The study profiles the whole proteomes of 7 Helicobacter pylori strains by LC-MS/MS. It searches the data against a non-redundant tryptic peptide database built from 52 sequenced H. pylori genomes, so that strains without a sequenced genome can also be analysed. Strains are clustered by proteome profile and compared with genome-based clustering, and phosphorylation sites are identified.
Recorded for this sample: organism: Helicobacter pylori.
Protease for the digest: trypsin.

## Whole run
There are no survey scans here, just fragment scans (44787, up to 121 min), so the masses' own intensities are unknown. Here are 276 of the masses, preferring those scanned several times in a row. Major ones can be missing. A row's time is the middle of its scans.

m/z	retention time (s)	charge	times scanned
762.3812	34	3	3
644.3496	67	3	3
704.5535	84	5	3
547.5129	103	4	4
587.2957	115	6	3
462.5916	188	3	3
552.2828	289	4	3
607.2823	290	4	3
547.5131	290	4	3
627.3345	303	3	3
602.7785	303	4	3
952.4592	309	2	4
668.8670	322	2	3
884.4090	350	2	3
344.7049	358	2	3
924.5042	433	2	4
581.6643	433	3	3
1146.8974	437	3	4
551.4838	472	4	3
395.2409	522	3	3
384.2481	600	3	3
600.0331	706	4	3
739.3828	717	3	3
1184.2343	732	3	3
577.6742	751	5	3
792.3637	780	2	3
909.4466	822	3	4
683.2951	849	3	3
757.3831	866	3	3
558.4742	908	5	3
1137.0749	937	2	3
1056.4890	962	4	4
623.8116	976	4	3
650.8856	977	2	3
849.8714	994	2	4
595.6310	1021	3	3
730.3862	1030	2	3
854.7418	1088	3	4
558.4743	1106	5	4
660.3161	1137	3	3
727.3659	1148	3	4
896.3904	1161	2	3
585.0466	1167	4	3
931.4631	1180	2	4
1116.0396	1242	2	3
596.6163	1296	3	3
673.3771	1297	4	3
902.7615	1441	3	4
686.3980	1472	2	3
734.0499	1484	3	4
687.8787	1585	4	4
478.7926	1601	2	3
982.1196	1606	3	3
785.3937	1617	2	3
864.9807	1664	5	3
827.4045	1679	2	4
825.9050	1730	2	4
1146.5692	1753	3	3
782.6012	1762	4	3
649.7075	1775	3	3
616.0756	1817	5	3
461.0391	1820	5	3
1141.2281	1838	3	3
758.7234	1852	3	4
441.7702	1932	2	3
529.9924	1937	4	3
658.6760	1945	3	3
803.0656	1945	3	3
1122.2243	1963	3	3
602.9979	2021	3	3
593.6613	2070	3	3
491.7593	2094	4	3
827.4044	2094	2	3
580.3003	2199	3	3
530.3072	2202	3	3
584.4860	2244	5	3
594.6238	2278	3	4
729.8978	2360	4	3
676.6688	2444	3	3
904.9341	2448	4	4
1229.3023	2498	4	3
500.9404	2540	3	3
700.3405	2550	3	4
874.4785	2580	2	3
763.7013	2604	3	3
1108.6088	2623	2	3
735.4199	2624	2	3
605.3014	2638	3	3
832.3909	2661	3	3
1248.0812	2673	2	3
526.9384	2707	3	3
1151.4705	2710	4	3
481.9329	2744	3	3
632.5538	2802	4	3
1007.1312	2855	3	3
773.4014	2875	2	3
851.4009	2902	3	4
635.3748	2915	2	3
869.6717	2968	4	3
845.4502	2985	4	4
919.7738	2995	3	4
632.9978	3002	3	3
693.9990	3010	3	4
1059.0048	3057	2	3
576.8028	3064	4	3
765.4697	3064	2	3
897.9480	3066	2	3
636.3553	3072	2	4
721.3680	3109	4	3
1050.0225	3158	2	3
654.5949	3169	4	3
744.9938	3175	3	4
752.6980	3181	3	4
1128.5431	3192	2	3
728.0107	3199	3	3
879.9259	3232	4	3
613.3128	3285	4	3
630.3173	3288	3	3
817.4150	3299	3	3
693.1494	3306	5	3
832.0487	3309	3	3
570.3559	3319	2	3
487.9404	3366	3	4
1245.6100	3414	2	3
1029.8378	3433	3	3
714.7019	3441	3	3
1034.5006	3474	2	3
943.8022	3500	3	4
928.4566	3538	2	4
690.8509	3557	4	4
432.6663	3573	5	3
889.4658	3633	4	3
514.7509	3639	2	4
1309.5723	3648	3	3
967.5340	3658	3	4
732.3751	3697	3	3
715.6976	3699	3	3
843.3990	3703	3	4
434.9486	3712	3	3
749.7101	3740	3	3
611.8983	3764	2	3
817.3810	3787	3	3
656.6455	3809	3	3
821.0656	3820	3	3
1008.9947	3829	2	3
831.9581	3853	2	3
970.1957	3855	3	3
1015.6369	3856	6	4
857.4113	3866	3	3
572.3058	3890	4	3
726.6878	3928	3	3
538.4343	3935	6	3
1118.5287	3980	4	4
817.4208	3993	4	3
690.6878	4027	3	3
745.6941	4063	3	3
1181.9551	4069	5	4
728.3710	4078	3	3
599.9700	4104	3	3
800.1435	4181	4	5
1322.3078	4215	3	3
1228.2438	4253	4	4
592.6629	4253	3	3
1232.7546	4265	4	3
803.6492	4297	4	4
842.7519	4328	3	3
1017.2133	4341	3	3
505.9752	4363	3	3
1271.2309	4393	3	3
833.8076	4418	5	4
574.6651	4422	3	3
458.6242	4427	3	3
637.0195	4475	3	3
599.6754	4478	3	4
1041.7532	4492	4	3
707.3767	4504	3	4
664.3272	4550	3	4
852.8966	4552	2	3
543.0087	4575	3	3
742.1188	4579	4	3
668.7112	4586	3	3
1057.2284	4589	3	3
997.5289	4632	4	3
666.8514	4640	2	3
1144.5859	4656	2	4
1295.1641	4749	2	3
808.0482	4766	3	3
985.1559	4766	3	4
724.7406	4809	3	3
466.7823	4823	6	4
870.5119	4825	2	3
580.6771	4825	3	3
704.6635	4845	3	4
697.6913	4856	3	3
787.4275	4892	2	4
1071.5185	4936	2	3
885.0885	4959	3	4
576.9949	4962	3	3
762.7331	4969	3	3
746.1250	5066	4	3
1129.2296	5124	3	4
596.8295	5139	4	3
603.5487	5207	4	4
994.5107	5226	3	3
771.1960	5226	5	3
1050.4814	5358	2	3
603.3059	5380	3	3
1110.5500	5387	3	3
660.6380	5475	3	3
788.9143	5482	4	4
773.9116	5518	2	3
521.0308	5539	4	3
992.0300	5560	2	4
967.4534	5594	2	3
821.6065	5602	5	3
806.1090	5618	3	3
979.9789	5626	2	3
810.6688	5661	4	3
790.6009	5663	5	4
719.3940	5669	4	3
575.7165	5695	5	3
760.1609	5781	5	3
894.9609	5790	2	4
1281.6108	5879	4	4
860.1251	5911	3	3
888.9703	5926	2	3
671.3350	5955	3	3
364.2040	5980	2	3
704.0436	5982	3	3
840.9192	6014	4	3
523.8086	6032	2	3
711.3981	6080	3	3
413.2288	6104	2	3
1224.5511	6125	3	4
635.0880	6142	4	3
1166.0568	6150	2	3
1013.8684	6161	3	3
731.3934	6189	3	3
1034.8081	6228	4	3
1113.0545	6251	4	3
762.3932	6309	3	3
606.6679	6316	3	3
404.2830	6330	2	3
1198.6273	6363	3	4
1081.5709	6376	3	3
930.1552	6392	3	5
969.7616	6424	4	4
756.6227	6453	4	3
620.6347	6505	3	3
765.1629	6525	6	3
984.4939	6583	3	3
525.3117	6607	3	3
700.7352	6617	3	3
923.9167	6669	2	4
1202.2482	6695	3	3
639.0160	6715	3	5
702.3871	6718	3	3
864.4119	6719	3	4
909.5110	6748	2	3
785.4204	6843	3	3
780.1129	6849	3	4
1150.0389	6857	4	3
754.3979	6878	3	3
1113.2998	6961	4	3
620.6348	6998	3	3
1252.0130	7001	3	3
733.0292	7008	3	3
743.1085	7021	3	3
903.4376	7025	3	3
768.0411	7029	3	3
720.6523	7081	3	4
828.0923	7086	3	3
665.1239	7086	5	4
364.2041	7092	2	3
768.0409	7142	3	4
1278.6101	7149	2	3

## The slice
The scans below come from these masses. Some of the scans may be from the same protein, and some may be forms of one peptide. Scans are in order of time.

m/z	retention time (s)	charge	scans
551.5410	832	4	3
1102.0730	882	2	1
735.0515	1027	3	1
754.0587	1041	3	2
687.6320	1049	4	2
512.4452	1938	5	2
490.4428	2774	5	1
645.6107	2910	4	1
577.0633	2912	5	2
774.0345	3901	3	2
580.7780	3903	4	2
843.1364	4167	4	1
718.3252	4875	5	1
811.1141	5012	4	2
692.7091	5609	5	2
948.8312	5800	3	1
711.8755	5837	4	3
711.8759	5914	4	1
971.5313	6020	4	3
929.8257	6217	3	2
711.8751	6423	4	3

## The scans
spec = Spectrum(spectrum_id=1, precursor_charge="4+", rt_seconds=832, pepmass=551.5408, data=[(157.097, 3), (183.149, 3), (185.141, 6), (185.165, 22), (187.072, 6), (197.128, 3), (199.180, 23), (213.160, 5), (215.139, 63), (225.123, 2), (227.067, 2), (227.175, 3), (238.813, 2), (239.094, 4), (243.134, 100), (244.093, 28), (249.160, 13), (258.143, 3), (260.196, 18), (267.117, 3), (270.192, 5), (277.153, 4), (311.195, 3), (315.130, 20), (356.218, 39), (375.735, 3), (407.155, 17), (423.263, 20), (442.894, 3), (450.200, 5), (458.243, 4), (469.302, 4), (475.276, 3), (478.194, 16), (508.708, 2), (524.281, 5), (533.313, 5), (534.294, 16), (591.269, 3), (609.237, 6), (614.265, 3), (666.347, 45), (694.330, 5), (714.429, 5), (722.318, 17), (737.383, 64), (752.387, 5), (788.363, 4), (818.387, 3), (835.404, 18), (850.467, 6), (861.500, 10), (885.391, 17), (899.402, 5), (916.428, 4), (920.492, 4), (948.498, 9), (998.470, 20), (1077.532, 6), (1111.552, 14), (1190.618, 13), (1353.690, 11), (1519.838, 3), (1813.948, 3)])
Possible identities:
  IELIGNENHGLYLADQYIK	99%
Peaks accounted for: 243.134 -> b(2), 737.383 -> y(6), 215.139 -> a(2), 666.347 -> y(5), 356.218 -> b(3), 244.093 -> int(NE), 199.180 -> int(LI-CO), 423.263 -> y(3), 315.130 -> int(ADQ), 260.196 -> y(2), 407.155 -> int(DQY), 534.294 -> y(4)-NH3, 478.194 -> int(ADQY), 249.160 -> int(LY-CO), 1190.618 -> b(11), 1353.690 -> b(12), 187.072 -> int(AD), 850.467 -> y(7), 1077.532 -> b(10), 752.387 -> b(7)-NH3, 533.313 -> y(4)-H2O, 277.153 -> int(LY), 469.302 -> b(4), 227.175 -> int(LI), 225.123 -> b(2)-H2O

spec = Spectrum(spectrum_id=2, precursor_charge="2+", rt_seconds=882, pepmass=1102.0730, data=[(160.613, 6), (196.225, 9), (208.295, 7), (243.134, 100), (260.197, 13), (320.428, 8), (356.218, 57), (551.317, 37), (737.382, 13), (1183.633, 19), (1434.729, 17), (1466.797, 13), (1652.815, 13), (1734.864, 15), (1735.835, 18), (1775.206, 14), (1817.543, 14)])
Same neutral mass as scan 1, at another charge. The peaks in common include that scan's b(2), b(3), y(2) and y(6).
Possible identities:
  IELIGNENHGLYLADQYIK	90%
Peaks accounted for: 243.134 -> b(2), 356.218 -> b(3), 551.317 -> y(4), 1183.633 -> y(10), 1434.729 -> y(12), 260.197 -> y(2), 1652.815 -> b(15), 737.382 -> y(6)

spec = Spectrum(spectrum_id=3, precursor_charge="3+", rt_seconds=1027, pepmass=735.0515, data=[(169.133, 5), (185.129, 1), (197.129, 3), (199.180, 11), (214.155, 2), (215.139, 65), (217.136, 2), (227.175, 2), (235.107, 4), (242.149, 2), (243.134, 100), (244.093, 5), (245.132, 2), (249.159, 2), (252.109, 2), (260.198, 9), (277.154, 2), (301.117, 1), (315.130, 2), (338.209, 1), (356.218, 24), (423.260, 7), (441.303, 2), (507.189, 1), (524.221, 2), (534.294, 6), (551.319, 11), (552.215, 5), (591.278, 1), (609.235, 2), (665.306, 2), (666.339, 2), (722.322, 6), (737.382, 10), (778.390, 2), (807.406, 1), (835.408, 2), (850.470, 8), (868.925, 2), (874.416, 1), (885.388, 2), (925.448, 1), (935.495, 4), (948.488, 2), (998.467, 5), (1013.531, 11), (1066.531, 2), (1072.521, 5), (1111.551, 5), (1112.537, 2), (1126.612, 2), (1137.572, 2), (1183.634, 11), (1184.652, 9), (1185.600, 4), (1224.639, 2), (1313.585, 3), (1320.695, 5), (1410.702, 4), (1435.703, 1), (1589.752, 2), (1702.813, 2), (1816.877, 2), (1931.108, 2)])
The same neutral mass as scan 2, in a different charge state, but 2 min later. Shared peaks include that scan's b(2), b(3), y(2), y(4), y(6) and y(10).
Possible identities:
  IELIGNENHGLYLADQYIK	99%
Peaks accounted for: 243.134 -> b(2), 215.139 -> a(2), 356.218 -> b(3), 1183.634 -> y(10), 199.180 -> int(LI-CO), 1013.531 -> y(8), 551.319 -> y(4), 737.382 -> y(6), 260.198 -> y(2), 1184.652 -> y(10) isotope, 850.470 -> y(7), 423.260 -> y(3), 534.294 -> y(4)-NH3, 244.093 -> int(NE), 1320.695 -> y(11), 666.339 -> y(5), 227.175 -> int(LI), 249.159 -> int(LY-CO), 1126.612 -> y(9), 277.154 -> int(LY), 315.130 -> int(ADQ), 252.109 -> int(NH), 338.209 -> b(3)-H2O, 301.117 -> int(GNE), 185.129 -> int(LA)

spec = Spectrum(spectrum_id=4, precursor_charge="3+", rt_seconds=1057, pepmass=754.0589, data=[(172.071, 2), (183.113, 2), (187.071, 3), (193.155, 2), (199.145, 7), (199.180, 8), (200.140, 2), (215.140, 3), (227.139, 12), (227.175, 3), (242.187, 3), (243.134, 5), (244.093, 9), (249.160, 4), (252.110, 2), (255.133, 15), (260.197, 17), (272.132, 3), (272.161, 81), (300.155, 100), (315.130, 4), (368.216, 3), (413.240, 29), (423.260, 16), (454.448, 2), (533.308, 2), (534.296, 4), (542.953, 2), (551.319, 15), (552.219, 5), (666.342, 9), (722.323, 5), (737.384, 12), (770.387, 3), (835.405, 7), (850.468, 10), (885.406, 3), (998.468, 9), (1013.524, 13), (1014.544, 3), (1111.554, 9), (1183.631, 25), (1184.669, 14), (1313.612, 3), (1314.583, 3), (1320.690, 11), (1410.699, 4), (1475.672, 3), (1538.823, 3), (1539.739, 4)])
Relative to scan 1, the neutral mass is about 57.02 Da heavier. Recurring here: that scan's y(2), y(3), y(5), y(6) and y(7). Moved by the same mass: that scan's b(2) to 300.155, b(3) to 413.240, b(12) to 1410.699.
Possible identities:
  (+57.02)-IELIGNENHGLYLADQYIK	70%
  anything else	30%
Peaks accounted for: 300.155 -> b(2), 272.161 -> a(2), 413.240 -> b(3), 1183.631 -> y(10), 260.197 -> y(2), 423.260 -> y(3), 551.319 -> y(4), 1013.524 -> y(8), 737.384 -> y(6), 1320.690 -> y(11), 850.468 -> y(7), 666.342 -> y(5), 244.093 -> int(NE), 199.180 -> int(LI-CO), 243.134 -> int(EL), 1410.699 -> b(12), 534.296 -> y(4)-NH3, 315.130 -> int(ADQ), 227.175 -> int(LI), 1014.544 -> y(8) isotope, 242.187 -> y(2)-H2O, 187.071 -> int(AD), 215.140 -> int(EL-CO), 533.308 -> y(4)-H2O, 172.071 -> int(GN), 252.110 -> int(NH)

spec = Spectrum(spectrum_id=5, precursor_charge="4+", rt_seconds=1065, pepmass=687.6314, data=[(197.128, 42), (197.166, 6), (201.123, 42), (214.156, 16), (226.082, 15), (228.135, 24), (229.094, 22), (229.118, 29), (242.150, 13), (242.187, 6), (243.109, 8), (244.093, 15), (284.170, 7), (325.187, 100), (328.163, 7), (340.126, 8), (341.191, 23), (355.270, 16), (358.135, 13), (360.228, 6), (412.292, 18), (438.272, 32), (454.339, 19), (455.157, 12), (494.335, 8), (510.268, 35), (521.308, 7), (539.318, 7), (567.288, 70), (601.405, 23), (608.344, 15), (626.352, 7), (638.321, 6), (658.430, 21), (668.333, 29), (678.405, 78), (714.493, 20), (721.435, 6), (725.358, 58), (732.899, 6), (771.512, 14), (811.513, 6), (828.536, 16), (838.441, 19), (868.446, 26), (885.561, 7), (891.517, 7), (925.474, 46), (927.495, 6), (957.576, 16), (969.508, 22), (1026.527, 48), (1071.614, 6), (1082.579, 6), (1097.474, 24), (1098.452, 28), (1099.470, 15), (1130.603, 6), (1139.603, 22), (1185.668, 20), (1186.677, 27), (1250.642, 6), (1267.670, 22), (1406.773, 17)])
Possible identities:
  KLIVFLNENNVPVQLTSISAPEH(+57.02)K	65%
  KLIVFLNENNVPVQLTSISAPE(+57.02)HK	10%
  anything else	25%
Peaks accounted for (top candidate): 325.187 -> int(PVQ), 567.288 -> y(4), 725.358 -> y(6), 1026.527 -> y(9), 925.474 -> y(8), 438.272 -> int(PVQL), 1186.677 -> b(10) isotope, 341.191 -> y(2), 601.405 -> b(5), 1267.670 -> y(11), 1139.603 -> y(10), 1185.668 -> b(10), 714.493 -> b(6), 454.339 -> b(4), 838.441 -> y(7), 828.536 -> b(7), 355.270 -> b(3), 957.576 -> b(8), 358.135 -> int(NEN), 340.126 -> int(NEN-H2O), 626.352 -> int(PVQLTS), 539.318 -> int(PVQLT), 328.163 -> int(NNV), 811.513 -> b(7)-NH3, 638.321 -> y(5), 242.187 -> b(2), 1250.642 -> y(11)-NH3, 1071.614 -> b(9), 360.228 -> int(IVF)

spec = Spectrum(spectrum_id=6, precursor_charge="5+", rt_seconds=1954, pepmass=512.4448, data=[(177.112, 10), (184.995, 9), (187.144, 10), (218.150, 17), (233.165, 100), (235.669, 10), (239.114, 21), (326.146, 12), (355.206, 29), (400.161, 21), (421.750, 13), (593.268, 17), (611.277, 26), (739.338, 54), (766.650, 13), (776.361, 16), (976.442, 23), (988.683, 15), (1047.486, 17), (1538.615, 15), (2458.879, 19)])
Possible identities:
  THSLDGAGLFLFDHAAEEYEHAK	90%
Peaks accounted for: 739.338 -> b(8), 355.206 -> y(3), 611.277 -> b(6), 976.442 -> y(8), 239.114 -> b(2), 400.161 -> int(FDH), 593.268 -> b(6)-H2O, 1047.486 -> y(9), 218.150 -> y(2), 776.361 -> y(6), 326.146 -> b(3)

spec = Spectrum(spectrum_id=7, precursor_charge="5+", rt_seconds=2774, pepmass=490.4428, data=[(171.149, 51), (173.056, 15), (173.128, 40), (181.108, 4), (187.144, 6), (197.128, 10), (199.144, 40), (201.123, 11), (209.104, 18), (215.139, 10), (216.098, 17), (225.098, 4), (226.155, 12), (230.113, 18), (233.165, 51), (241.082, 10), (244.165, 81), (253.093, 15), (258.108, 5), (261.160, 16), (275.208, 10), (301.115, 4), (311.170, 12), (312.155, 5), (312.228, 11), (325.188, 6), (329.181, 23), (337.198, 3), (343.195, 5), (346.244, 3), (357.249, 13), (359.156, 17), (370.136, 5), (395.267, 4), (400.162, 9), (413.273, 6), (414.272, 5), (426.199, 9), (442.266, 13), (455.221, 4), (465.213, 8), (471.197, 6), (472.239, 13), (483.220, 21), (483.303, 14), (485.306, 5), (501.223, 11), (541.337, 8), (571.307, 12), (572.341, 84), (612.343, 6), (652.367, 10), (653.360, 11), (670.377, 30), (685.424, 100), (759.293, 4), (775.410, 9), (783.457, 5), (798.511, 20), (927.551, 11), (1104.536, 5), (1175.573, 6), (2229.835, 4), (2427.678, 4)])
Possible identities:
  SLDGAGLFLFDHAAEEYEHAKK	90%
Peaks accounted for: 173.128 -> a(2), 483.220 -> b(6)-H2O, 483.303 -> y(4), 201.123 -> b(2), 501.223 -> b(6), 275.208 -> y(2), 426.199 -> b(5)-H2O, 775.410 -> y(6), 612.343 -> y(5), 1175.573 -> y(10), 1104.536 -> y(9), 346.244 -> y(3)

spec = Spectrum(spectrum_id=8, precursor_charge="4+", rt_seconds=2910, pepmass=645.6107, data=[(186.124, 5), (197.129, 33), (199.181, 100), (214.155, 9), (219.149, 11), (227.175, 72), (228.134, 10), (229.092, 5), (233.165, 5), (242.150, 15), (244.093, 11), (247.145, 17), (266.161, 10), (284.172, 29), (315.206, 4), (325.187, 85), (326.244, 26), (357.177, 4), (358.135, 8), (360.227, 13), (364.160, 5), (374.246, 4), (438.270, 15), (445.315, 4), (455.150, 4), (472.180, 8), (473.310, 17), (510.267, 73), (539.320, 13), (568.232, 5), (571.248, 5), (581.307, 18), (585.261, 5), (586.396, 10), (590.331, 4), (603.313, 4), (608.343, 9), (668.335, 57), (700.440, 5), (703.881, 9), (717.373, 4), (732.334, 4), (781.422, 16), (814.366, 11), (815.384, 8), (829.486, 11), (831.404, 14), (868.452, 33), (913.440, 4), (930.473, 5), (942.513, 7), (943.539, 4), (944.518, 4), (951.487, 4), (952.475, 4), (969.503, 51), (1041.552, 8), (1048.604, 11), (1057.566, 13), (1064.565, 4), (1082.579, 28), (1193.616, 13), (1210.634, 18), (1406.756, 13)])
Possible identities:
  LIIFLNENNVPVQLTSISAPEHK selected as M+3	99%
Peaks accounted for: 199.181 -> a(2), 325.187 -> int(PVQ), 510.267 -> y(4), 227.175 -> b(2), 668.335 -> y(6), 969.503 -> y(9), 868.452 -> y(8), 197.129 -> int(VP), 284.172 -> y(2), 1082.579 -> y(10), 1210.634 -> y(11), 581.307 -> y(5), 781.422 -> y(7), 242.150 -> int(QL), 438.270 -> int(PVQL), 1406.756 -> y(13), 1193.616 -> y(11)-NH3, 539.320 -> int(PVQLT), 244.093 -> int(NE), 266.161 -> y(2)-H2O, 228.134 -> int(LN), 214.155 -> int(QL-CO), 703.881 -> y(13) 2+, 472.180 -> int(NENN), 358.135 -> int(NEN), 229.092 -> int(NN), 364.160 -> int(PEH), 952.475 -> y(9)-NH3, 951.487 -> y(9)-H2O, 374.246 -> int(IIF), 357.177 -> int(LNE), 1064.565 -> y(10)-H2O

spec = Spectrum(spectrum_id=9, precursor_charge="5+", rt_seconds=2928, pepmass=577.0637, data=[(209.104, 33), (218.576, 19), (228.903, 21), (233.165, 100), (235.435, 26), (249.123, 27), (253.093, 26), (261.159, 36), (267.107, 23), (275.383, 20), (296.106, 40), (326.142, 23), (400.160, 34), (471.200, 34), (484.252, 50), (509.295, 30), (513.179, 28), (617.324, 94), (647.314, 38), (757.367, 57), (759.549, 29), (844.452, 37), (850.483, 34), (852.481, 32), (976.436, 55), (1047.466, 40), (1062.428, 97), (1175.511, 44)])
Relative to scan 6, the neutral mass is about 323.09 Da heavier. The peaks in common include scan 6's y(8) and y(9). Shifted by that mass: that scan's b(8) to 1062.428 (b(10) here).
Possible identities:
  C(+57.02)YTHSLDGAGLFLFDHAAEEYEHAK	90%
Peaks accounted for: 1062.428 -> b(10), 976.436 -> y(8), 484.252 -> y(4), 1175.511 -> b(11), 296.106 -> a(2), 1047.466 -> y(9), 647.314 -> y(5), 400.160 -> int(FDH), 471.200 -> int(FDHA), 326.142 -> int(THS)

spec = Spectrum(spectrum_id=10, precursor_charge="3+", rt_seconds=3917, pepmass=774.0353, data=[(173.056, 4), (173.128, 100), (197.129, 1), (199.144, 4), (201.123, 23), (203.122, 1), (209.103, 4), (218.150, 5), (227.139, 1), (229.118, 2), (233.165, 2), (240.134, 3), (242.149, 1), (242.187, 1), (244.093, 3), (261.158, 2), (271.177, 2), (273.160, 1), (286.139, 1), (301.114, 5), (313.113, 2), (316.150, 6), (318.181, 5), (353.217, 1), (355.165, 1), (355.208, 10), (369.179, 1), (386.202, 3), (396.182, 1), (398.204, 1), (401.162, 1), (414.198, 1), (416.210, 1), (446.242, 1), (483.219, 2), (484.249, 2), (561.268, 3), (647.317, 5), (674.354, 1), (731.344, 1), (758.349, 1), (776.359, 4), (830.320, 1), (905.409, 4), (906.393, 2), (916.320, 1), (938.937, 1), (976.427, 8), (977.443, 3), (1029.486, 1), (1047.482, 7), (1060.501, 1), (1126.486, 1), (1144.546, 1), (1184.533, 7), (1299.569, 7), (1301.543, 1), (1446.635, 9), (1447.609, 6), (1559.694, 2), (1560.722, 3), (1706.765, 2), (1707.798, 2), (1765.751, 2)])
Against scan 7, this peptide measures about 128.09 Da lighter. Shared peaks include that scan's b(2). Shifted by that mass: that scan's y(3) to 218.150 (y(2) here), y(4) to 355.208 (y(3) here), y(5) to 484.249 (y(4) here), y(6) to 647.317 (y(5) here), y(9) to 976.427 (y(8) here).
Possible identities:
  SLDGAGLFLFDHAAEEYEHAK	99%
Peaks accounted for: 173.128 -> a(2), 201.123 -> b(2), 355.208 -> y(3), 1446.635 -> y(12), 976.427 -> y(8), 1299.569 -> y(11), 1184.533 -> y(10), 1047.482 -> y(9), 316.150 -> b(3), 218.150 -> y(2), 301.114 -> int(DGAG), 318.181 -> int(GLF), 647.317 -> y(5), 209.103 -> int(HA), 173.056 -> int(DG), 776.359 -> y(6), 905.409 -> y(7), 977.443 -> y(8) isotope, 244.093 -> int(DGA), 1560.722 -> y(13) isotope, 233.165 -> int(LF-CO), 1559.694 -> y(13), 483.219 -> b(6)-H2O, 229.118 -> int(LD), 1706.765 -> y(14), 261.158 -> int(LF), 484.249 -> y(4), 355.165 -> b(4)-H2O, 286.139 -> int(LDG), 1029.486 -> y(9)-H2O, 242.149 -> int(AGL), 938.937 -> y(16) 2+, 1060.501 -> y(19) 2+, 758.349 -> y(6)-H2O, 401.162 -> int(AAEE)

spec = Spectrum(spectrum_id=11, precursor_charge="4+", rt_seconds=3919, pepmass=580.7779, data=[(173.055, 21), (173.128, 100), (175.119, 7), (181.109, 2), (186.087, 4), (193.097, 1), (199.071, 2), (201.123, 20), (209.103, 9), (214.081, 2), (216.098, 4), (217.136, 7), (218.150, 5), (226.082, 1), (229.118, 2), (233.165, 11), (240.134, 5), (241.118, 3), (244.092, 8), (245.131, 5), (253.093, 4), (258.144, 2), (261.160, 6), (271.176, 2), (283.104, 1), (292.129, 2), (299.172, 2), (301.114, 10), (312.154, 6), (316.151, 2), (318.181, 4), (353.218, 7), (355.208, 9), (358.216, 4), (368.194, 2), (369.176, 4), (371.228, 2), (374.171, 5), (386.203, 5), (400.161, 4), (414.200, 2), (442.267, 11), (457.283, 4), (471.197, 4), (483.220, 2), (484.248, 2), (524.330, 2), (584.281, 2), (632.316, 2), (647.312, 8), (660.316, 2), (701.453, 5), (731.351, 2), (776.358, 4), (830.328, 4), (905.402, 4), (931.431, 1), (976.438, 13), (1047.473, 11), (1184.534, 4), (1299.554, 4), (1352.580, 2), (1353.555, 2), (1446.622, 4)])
The same neutral mass as scan 10, in a different charge state and at about the same time. Shared peaks include that scan's y(5), y(6), y(7), y(8), y(9), y(10), y(11) and y(12).
Possible identities:
  SLDGAGLFLFDHAAEEYEHAK	99%
Peaks accounted for: 173.128 -> a(2), 173.055 -> int(DG), 201.123 -> b(2), 976.438 -> y(8), 233.165 -> int(LF-CO), 1047.473 -> y(9), 301.114 -> int(DGAG), 355.208 -> y(3), 209.103 -> int(HA), 647.312 -> y(5), 244.092 -> int(DGA), 261.160 -> int(LF), 218.150 -> y(2), 905.402 -> y(7), 776.358 -> y(6), 400.161 -> int(FDH), 318.181 -> int(GLF), 1184.534 -> y(10), 1299.554 -> y(11), 471.197 -> int(FDHA), 186.087 -> int(GAG), 1446.622 -> y(12), 253.093 -> int(DH), 484.248 -> y(4), 181.109 -> int(HA-CO), 316.151 -> b(3), 483.220 -> b(6)-H2O, 229.118 -> int(LD), 299.172 -> int(GAGL)

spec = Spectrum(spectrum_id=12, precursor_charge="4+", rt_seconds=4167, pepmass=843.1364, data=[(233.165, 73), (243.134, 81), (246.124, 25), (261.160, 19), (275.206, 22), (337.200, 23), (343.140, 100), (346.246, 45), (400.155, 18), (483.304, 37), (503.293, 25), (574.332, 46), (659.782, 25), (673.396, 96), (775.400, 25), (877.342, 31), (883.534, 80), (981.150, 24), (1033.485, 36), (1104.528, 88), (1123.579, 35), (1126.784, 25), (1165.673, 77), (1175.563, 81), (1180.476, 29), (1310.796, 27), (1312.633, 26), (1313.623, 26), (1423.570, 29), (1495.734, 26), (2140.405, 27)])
Relative to scan 7, the neutral mass is about 921.34 Da heavier. Shared peaks include that scan's y(2), y(3), y(4), y(6), y(9) and y(10).
Possible identities:
  SSWC(+57.02)YTHSLDGAGLFLFDHAAEEYEHAKK	90%
Peaks accounted for: 343.140 -> b(3)-H2O, 1104.528 -> y(9), 1175.563 -> y(10), 346.246 -> y(3), 483.304 -> y(4), 1033.485 -> y(8), 1313.623 -> y(11) isotope, 1312.633 -> y(11), 775.400 -> y(6), 337.200 -> int(HAK), 275.206 -> y(2), 400.155 -> int(FDH)

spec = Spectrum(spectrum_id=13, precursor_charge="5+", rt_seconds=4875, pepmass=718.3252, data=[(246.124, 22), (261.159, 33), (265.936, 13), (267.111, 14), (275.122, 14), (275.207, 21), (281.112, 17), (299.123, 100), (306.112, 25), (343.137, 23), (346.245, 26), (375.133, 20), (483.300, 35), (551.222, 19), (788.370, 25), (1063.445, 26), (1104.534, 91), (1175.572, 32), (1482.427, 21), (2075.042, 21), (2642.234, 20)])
Against scan 12, the neutral mass is about 218.07 Da heavier. Recurring here: that scan's y(2), y(3), y(4), y(9) and y(10).
Possible identities:
  SMSSWC(+57.02)YTHSLDGAGLFLFDHAAEEYEHAKK	60%
  anything else	40%
Peaks accounted for: 1104.534 -> y(9), 483.300 -> y(4), 261.159 -> int(LF), 1175.572 -> y(10), 346.245 -> y(3), 306.112 -> b(3), 275.207 -> y(2), 375.133 -> b(4)-H2O, 267.111 -> int(EH)

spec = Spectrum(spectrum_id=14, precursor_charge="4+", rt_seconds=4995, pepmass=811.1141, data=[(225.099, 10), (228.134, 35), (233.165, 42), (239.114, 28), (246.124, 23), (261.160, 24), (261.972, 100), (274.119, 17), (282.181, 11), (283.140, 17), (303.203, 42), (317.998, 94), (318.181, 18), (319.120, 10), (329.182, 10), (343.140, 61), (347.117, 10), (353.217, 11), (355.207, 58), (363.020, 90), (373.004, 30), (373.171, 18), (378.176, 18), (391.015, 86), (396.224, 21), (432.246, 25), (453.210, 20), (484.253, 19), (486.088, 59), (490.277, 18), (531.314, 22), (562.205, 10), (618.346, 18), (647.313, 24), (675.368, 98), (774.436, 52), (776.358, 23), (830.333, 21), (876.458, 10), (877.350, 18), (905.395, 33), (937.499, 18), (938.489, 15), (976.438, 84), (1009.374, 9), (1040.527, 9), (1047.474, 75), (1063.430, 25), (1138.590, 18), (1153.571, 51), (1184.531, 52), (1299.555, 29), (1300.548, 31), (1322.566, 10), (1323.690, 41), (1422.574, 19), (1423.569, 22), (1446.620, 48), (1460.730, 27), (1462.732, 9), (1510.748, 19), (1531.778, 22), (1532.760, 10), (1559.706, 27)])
Compared with scan 12, the neutral mass is about 128.09 Da lighter. Moved by the same mass: that scan's y(4) to 355.207 (y(3) here), y(6) to 647.313 (y(5) here), y(8) to 905.395 (y(7) here), y(9) to 976.438 (y(8) here), y(10) to 1047.474 (y(9) here).
Possible identities:
  SSWC(+57.02)YTHSLDGAGLFLFDHAAEEYEHAK	90%
Peaks accounted for: 976.438 -> y(8), 1047.474 -> y(9), 343.140 -> b(3)-H2O, 355.207 -> y(3), 1184.531 -> y(10), 1446.620 -> y(12), 905.395 -> y(7), 1300.548 -> y(11) isotope, 1299.555 -> y(11), 1559.706 -> y(13), 647.313 -> y(5), 776.358 -> y(6), 1423.569 -> b(13) isotope, 453.210 -> y(7) 2+, 1422.574 -> b(13), 484.253 -> y(4), 318.181 -> int(GLF), 373.171 -> int(SLDG), 562.205 -> int(C(+57.02)YTH), 1009.374 -> b(8)

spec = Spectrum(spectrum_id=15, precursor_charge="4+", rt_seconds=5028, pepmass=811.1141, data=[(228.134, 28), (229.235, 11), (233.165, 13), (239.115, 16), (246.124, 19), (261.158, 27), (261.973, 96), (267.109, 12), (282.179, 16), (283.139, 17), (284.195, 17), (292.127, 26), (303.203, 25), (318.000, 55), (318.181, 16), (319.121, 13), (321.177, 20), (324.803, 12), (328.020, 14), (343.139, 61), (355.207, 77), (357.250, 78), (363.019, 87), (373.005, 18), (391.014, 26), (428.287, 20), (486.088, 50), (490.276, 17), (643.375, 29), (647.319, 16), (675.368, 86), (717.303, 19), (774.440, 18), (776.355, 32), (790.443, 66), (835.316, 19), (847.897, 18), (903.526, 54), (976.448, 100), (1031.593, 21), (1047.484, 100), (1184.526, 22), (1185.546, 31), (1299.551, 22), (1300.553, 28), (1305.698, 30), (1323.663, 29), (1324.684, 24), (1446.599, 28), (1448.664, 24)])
The same precursor as scan 14. Recurring here: scan 14's y(3), y(5), y(6), y(8), y(9), y(10), y(11) and y(12).
Possible identities:
  SSWC(+57.02)YTHSLDGAGLFLFDHAAEEYEHAK	90%
Peaks accounted for: 976.448 -> y(8), 1047.484 -> y(9), 355.207 -> y(3), 343.139 -> b(3)-H2O, 776.355 -> y(6), 1185.546 -> y(10) isotope, 1300.553 -> y(11) isotope, 1446.599 -> y(12), 1184.526 -> y(10), 1299.551 -> y(11), 318.181 -> int(GLF), 647.319 -> y(5)

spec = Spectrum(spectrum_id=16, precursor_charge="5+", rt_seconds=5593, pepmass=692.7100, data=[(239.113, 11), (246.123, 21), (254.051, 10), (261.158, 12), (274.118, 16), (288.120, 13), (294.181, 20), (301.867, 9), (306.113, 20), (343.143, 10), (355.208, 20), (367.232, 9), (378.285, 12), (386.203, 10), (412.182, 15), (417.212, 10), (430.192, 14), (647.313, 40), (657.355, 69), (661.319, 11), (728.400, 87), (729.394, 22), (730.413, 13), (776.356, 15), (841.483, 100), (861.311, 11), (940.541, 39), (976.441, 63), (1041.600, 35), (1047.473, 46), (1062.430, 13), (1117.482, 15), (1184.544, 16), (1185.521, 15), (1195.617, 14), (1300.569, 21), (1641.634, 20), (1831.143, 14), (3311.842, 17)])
Relative to scan 14, the neutral mass is about 218.09 Da heavier. The peaks in common include scan 14's y(3), y(5), y(6), y(8), y(9) and y(10).
Possible identities:
  SMSSWC(+57.02)YTHSLDGAGLFLFDHAAEEYEHAK	60%
  anything else	40%
Peaks accounted for: 976.441 -> y(8), 1047.473 -> y(9), 647.313 -> y(5), 306.113 -> b(3), 355.208 -> y(3), 1184.544 -> y(10), 776.356 -> y(6)

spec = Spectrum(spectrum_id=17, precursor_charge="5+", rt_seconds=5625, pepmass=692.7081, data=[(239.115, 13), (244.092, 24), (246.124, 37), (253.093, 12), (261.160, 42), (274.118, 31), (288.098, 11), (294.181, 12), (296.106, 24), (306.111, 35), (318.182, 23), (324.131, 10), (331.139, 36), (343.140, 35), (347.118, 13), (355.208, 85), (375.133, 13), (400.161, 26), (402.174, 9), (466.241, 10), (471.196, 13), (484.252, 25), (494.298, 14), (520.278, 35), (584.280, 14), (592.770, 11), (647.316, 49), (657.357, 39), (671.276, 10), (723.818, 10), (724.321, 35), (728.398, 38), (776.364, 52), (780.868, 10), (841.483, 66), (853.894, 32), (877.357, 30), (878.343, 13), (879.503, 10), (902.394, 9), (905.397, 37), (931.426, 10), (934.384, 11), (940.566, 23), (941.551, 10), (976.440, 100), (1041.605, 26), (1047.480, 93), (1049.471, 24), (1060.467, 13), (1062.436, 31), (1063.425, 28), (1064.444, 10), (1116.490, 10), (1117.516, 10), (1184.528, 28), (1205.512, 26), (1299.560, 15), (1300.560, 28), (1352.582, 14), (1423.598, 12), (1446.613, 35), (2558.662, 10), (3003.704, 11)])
Compared with scan 14, this peptide measures about 218.08 Da heavier. Recurring here: that scan's y(5), y(6), y(7), y(8), y(9), y(10), y(11) and y(12).
Possible identities:
  SMSSWC(+57.02)YTHSLDGAGLFLFDHAAEEYEHAK	90%
Peaks accounted for: 976.440 -> y(8), 1047.480 -> y(9), 355.208 -> y(3), 776.364 -> y(6), 647.316 -> y(5), 261.160 -> int(LF), 246.124 -> int(SW-CO), 905.397 -> y(7), 306.111 -> b(3), 1446.613 -> y(12), 853.894 -> y(14) 2+, 274.118 -> int(SW), 877.357 -> b(16) 2+, 1184.528 -> y(10), 400.161 -> int(FDH), 484.252 -> y(4), 244.092 -> int(DGA), 318.182 -> int(GLF), 1299.560 -> y(11), 239.115 -> int(TH), 347.118 -> int(WC(+57.02)), 375.133 -> b(4)-H2O, 471.196 -> int(FDHA), 253.093 -> int(DH), 288.098 -> b(3)-H2O, 592.770 -> y(10) 2+, 324.131 -> int(DHA), 466.241 -> y(4)-H2O, 723.818 -> y(12) 2+, 402.174 -> int(YTH)

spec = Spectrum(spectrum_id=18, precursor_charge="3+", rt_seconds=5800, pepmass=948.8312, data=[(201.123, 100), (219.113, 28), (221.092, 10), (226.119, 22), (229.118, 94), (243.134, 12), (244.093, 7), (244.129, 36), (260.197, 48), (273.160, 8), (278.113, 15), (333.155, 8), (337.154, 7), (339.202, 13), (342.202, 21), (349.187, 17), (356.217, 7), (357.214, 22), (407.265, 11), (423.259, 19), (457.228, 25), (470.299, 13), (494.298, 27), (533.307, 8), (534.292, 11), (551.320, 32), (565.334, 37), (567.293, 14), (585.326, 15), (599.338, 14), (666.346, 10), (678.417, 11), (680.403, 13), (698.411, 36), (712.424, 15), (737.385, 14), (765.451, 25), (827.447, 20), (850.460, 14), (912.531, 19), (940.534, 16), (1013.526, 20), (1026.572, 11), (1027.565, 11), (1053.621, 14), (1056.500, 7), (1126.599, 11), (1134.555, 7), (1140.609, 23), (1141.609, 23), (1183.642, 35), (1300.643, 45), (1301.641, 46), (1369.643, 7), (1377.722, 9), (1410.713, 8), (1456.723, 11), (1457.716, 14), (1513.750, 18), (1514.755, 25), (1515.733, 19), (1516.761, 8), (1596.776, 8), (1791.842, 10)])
Relative to scan 1, the neutral mass is about 641.34 Da heavier. Shared peaks include scan 1's y(2), y(3), y(5), y(6) and y(7).
Possible identities:
  DILDKIELIGNENH(+57.02)GLYLADQYIK	70%
  anything else	30%
Peaks accounted for: 201.123 -> a(2), 229.118 -> b(2), 260.197 -> y(2), 698.411 -> b(6), 244.129 -> int(DK), 1183.642 -> y(10), 551.320 -> y(4), 457.228 -> b(4), 357.214 -> int(LDK), 342.202 -> b(3), 1013.526 -> y(8), 827.447 -> b(7), 423.259 -> y(3), 912.531 -> a(8), 940.534 -> b(8), 585.326 -> b(5), 850.460 -> y(7), 1053.621 -> b(9), 737.385 -> y(6), 470.299 -> int(ILDK), 680.403 -> b(6)-H2O, 243.134 -> int(IE), 1126.599 -> y(9), 534.292 -> y(4)-NH3, 666.346 -> y(5), 1791.842 -> y(15), 1377.722 -> y(11), 533.307 -> y(4)-H2O, 244.093 -> int(NE), 356.217 -> int(IEL)

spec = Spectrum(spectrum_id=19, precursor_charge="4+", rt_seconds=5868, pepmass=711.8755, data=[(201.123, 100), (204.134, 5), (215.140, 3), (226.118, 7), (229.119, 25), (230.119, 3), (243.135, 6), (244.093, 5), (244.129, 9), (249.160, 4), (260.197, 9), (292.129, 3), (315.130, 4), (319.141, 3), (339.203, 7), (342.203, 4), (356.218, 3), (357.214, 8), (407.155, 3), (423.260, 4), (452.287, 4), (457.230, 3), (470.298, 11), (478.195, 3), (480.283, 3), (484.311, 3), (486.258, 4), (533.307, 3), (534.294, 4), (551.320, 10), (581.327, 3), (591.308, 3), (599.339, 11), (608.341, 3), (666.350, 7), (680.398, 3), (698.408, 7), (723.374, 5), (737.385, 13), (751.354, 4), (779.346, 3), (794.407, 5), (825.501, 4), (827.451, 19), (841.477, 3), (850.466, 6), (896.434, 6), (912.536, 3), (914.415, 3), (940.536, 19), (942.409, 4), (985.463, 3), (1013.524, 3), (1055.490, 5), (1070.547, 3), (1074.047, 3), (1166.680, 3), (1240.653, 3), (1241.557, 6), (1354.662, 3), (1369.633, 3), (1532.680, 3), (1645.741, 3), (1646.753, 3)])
Relative to scan 1, this peptide measures about 641.34 Da heavier. The peaks in common include that scan's y(2), y(3), y(5), y(6) and y(7).
Possible identities:
  DILDKIELIGNENH(+57.02)GLYLADQYIK	60%
  DILDKIELIGNE(+57.02)NHGLYLADQYIK	10%
  anything else	30%
Peaks accounted for (top candidate): 201.123 -> a(2), 229.119 -> b(2), 940.536 -> b(8), 827.451 -> b(7), 737.385 -> y(6), 470.298 -> int(ILDK), 551.320 -> y(4), 260.197 -> y(2), 244.129 -> int(DK), 357.214 -> int(LDK), 666.350 -> y(5), 698.408 -> b(6), 896.434 -> y(15) 2+, 243.135 -> int(IE), 850.466 -> y(7), 244.093 -> int(NE), 342.203 -> b(3), 423.260 -> y(3), 534.294 -> y(4)-NH3, 315.130 -> int(ADQ), 486.258 -> int(DKIE), 1013.524 -> y(8), 680.398 -> b(6)-H2O, 356.218 -> int(IEL), 215.140 -> int(IE-CO), 230.119 -> b(2) isotope, 484.311 -> int(KIEL), 457.230 -> b(4), 912.536 -> a(8), 407.155 -> int(DQY), 533.307 -> y(4)-H2O, 478.195 -> int(ADQY), 292.129 -> int(QY), 1074.047 -> y(18) 2+

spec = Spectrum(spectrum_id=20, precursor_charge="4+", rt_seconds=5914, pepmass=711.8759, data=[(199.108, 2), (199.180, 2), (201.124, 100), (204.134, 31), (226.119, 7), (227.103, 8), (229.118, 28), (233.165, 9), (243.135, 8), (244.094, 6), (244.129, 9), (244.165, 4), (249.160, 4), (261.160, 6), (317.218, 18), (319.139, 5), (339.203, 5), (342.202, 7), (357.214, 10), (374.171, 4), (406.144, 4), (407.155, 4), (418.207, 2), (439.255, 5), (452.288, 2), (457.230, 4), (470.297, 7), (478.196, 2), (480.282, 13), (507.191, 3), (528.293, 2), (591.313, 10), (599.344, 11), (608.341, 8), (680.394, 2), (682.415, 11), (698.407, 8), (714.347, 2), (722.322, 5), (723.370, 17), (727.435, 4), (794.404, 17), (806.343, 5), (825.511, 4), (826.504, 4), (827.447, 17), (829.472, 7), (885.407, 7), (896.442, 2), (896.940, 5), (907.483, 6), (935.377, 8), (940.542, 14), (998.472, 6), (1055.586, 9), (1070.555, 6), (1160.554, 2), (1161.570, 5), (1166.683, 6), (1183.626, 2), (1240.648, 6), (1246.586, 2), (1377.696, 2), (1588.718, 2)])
Possible identities: no confident match

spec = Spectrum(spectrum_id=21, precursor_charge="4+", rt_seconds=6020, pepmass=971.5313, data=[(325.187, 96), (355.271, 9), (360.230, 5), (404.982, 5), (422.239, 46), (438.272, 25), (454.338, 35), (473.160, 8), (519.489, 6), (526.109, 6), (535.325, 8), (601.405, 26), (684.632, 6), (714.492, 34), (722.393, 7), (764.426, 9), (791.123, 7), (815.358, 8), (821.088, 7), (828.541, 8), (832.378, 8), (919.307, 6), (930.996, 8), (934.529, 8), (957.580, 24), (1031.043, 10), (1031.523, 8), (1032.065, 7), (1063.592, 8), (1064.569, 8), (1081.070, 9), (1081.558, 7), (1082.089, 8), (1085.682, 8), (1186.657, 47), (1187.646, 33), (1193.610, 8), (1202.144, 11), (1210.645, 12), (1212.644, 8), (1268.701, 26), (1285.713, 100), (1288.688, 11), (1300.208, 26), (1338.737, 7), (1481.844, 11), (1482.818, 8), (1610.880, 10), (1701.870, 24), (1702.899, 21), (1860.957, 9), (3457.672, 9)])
Possible identities:
  KLIVFLNENN(+0.98)VPVQLTSISAPEHKFEGLTQIFQK	60%
  KLIVFLNEN(+0.98)NVPVQLTSISAPEHKFEGLTQIFQK	35%
Peaks accounted for (top candidate): 1285.713 -> b(11), 325.187 -> int(PVQ), 1186.657 -> b(10), 422.239 -> y(3), 454.338 -> b(4), 714.492 -> b(6), 1187.646 -> b(10) isotope, 601.405 -> b(5), 1268.701 -> b(11)-NH3, 438.272 -> int(PVQL), 1701.870 -> y(14), 957.580 -> b(8), 1702.899 -> y(14) isotope, 1210.645 -> y(10), 1481.844 -> b(13), 1610.880 -> b(29) 2+, 1081.070 -> y(19) 2+, 355.271 -> b(3), 764.426 -> y(6), 828.541 -> b(7), 1063.592 -> y(9), 1193.610 -> y(10)-NH3, 535.325 -> y(4), 473.160 -> int(NENN(+0.98)), 934.529 -> y(8), 1081.558 -> y(19) 2+ isotope, 1338.737 -> y(11), 360.230 -> int(IVF)

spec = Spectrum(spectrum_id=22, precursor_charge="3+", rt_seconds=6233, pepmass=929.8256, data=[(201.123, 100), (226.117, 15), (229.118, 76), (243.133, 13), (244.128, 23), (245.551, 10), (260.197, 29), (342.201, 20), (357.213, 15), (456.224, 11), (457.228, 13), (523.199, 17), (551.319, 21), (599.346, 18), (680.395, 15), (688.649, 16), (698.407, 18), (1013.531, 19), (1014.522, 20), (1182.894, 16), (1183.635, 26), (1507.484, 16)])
Against scan 3, the neutral mass is about 584.32 Da heavier. The peaks in common include that scan's y(2), y(4), y(8) and y(10).
Possible identities:
  DILDKIELIGNENHGLYLADQYIK	90%
Peaks accounted for: 201.123 -> a(2), 229.118 -> b(2), 260.197 -> y(2), 1183.635 -> y(10), 244.128 -> int(DK), 551.319 -> y(4), 1014.522 -> y(8) isotope, 342.201 -> b(3), 1013.531 -> y(8), 698.407 -> b(6), 357.213 -> int(LDK), 680.395 -> b(6)-H2O, 243.133 -> int(IE), 457.228 -> b(4)

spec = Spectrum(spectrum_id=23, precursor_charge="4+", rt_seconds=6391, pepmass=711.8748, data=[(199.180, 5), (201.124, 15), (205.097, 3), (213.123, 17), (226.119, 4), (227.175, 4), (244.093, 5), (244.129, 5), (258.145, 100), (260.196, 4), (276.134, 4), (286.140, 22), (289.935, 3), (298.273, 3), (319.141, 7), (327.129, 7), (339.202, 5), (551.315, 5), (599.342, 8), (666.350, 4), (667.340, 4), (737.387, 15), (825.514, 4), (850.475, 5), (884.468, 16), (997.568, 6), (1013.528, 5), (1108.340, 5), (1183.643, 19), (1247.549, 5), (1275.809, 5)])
Possible identities:
  (+57.02)-DILDKIELIGNENHGLYLADQYIK	35%
  anything else	65%
Peaks accounted for: 258.145 -> a(2), 286.140 -> b(2), 1183.643 -> y(10), 884.468 -> b(7), 737.387 -> y(6), 997.568 -> b(8), 244.093 -> int(NE), 551.315 -> y(4), 199.180 -> int(IL-CO), 244.129 -> int(DK), 850.475 -> y(7), 1013.528 -> y(8), 666.350 -> y(5), 227.175 -> int(IL), 260.196 -> y(2)

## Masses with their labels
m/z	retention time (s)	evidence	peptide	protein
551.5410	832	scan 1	IELIGNENHGLYLADQYIK	a variant or close relative of ftnA
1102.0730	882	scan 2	IELIGNENHGLYLADQYIK	a variant or close relative of ftnA
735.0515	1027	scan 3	IELIGNENHGLYLADQYIK	a variant or close relative of ftnA
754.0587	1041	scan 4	(+57.02)-IELIGNENHGLYLADQYIK (uncertain)	a variant or close relative of ftnA, if the peptide is right
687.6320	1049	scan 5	KLIVFLNENNVPVQLTSISAPEH(+57.02)K (uncertain)	ftnA, if the peptide is right
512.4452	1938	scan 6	THSLDGAGLFLFDHAAEEYEHAK	ftnA
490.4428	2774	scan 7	SLDGAGLFLFDHAAEEYEHAKK	ftnA
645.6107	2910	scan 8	LIIFLNENNVPVQLTSISAPEHK selected as M+3	a variant or close relative of ftnA
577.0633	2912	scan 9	C(+57.02)YTHSLDGAGLFLFDHAAEEYEHAK	ftnA
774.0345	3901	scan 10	SLDGAGLFLFDHAAEEYEHAK	ftnA
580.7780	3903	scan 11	SLDGAGLFLFDHAAEEYEHAK	ftnA
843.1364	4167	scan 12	SSWC(+57.02)YTHSLDGAGLFLFDHAAEEYEHAKK	ftnA
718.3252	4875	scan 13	SMSSWC(+57.02)YTHSLDGAGLFLFDHAAEEYEHAKK (uncertain)	ftnA, if the peptide is right
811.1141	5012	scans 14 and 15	SSWC(+57.02)YTHSLDGAGLFLFDHAAEEYEHAK	ftnA
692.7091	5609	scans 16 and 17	SMSSWC(+57.02)YTHSLDGAGLFLFDHAAEEYEHAK	ftnA
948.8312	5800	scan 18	DILDKIELIGNENH(+57.02)GLYLADQYIK (uncertain)	a variant or close relative of ftnA, if the peptide is right
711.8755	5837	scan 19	DILDKIELIGNENH(+57.02)GLYLADQYIK (uncertain)	a variant or close relative of ftnA, if the peptide is right
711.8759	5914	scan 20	no label	-
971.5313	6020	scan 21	KLIVFLNENN(+0.98)VPVQLTSISAPEHKFEGLTQIFQK (site uncertain)	ftnA
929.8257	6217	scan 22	DILDKIELIGNENHGLYLADQYIK	a variant or close relative of ftnA
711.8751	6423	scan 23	(+57.02)-DILDKIELIGNENHGLYLADQYIK (only a guess)	a variant or close relative of ftnA, if the peptide is right

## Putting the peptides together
- Scans 1, 2, 3, 6, 7, 8, 9, 10, 11, 12, 14, 15, 17, 21 and 22: 11 peptides of Bacterial non-heme ferritin (ftnA, P52093) or of its close relatives. Scans 4, 5, 13, 16, 18, 19 and 23 may belong here too.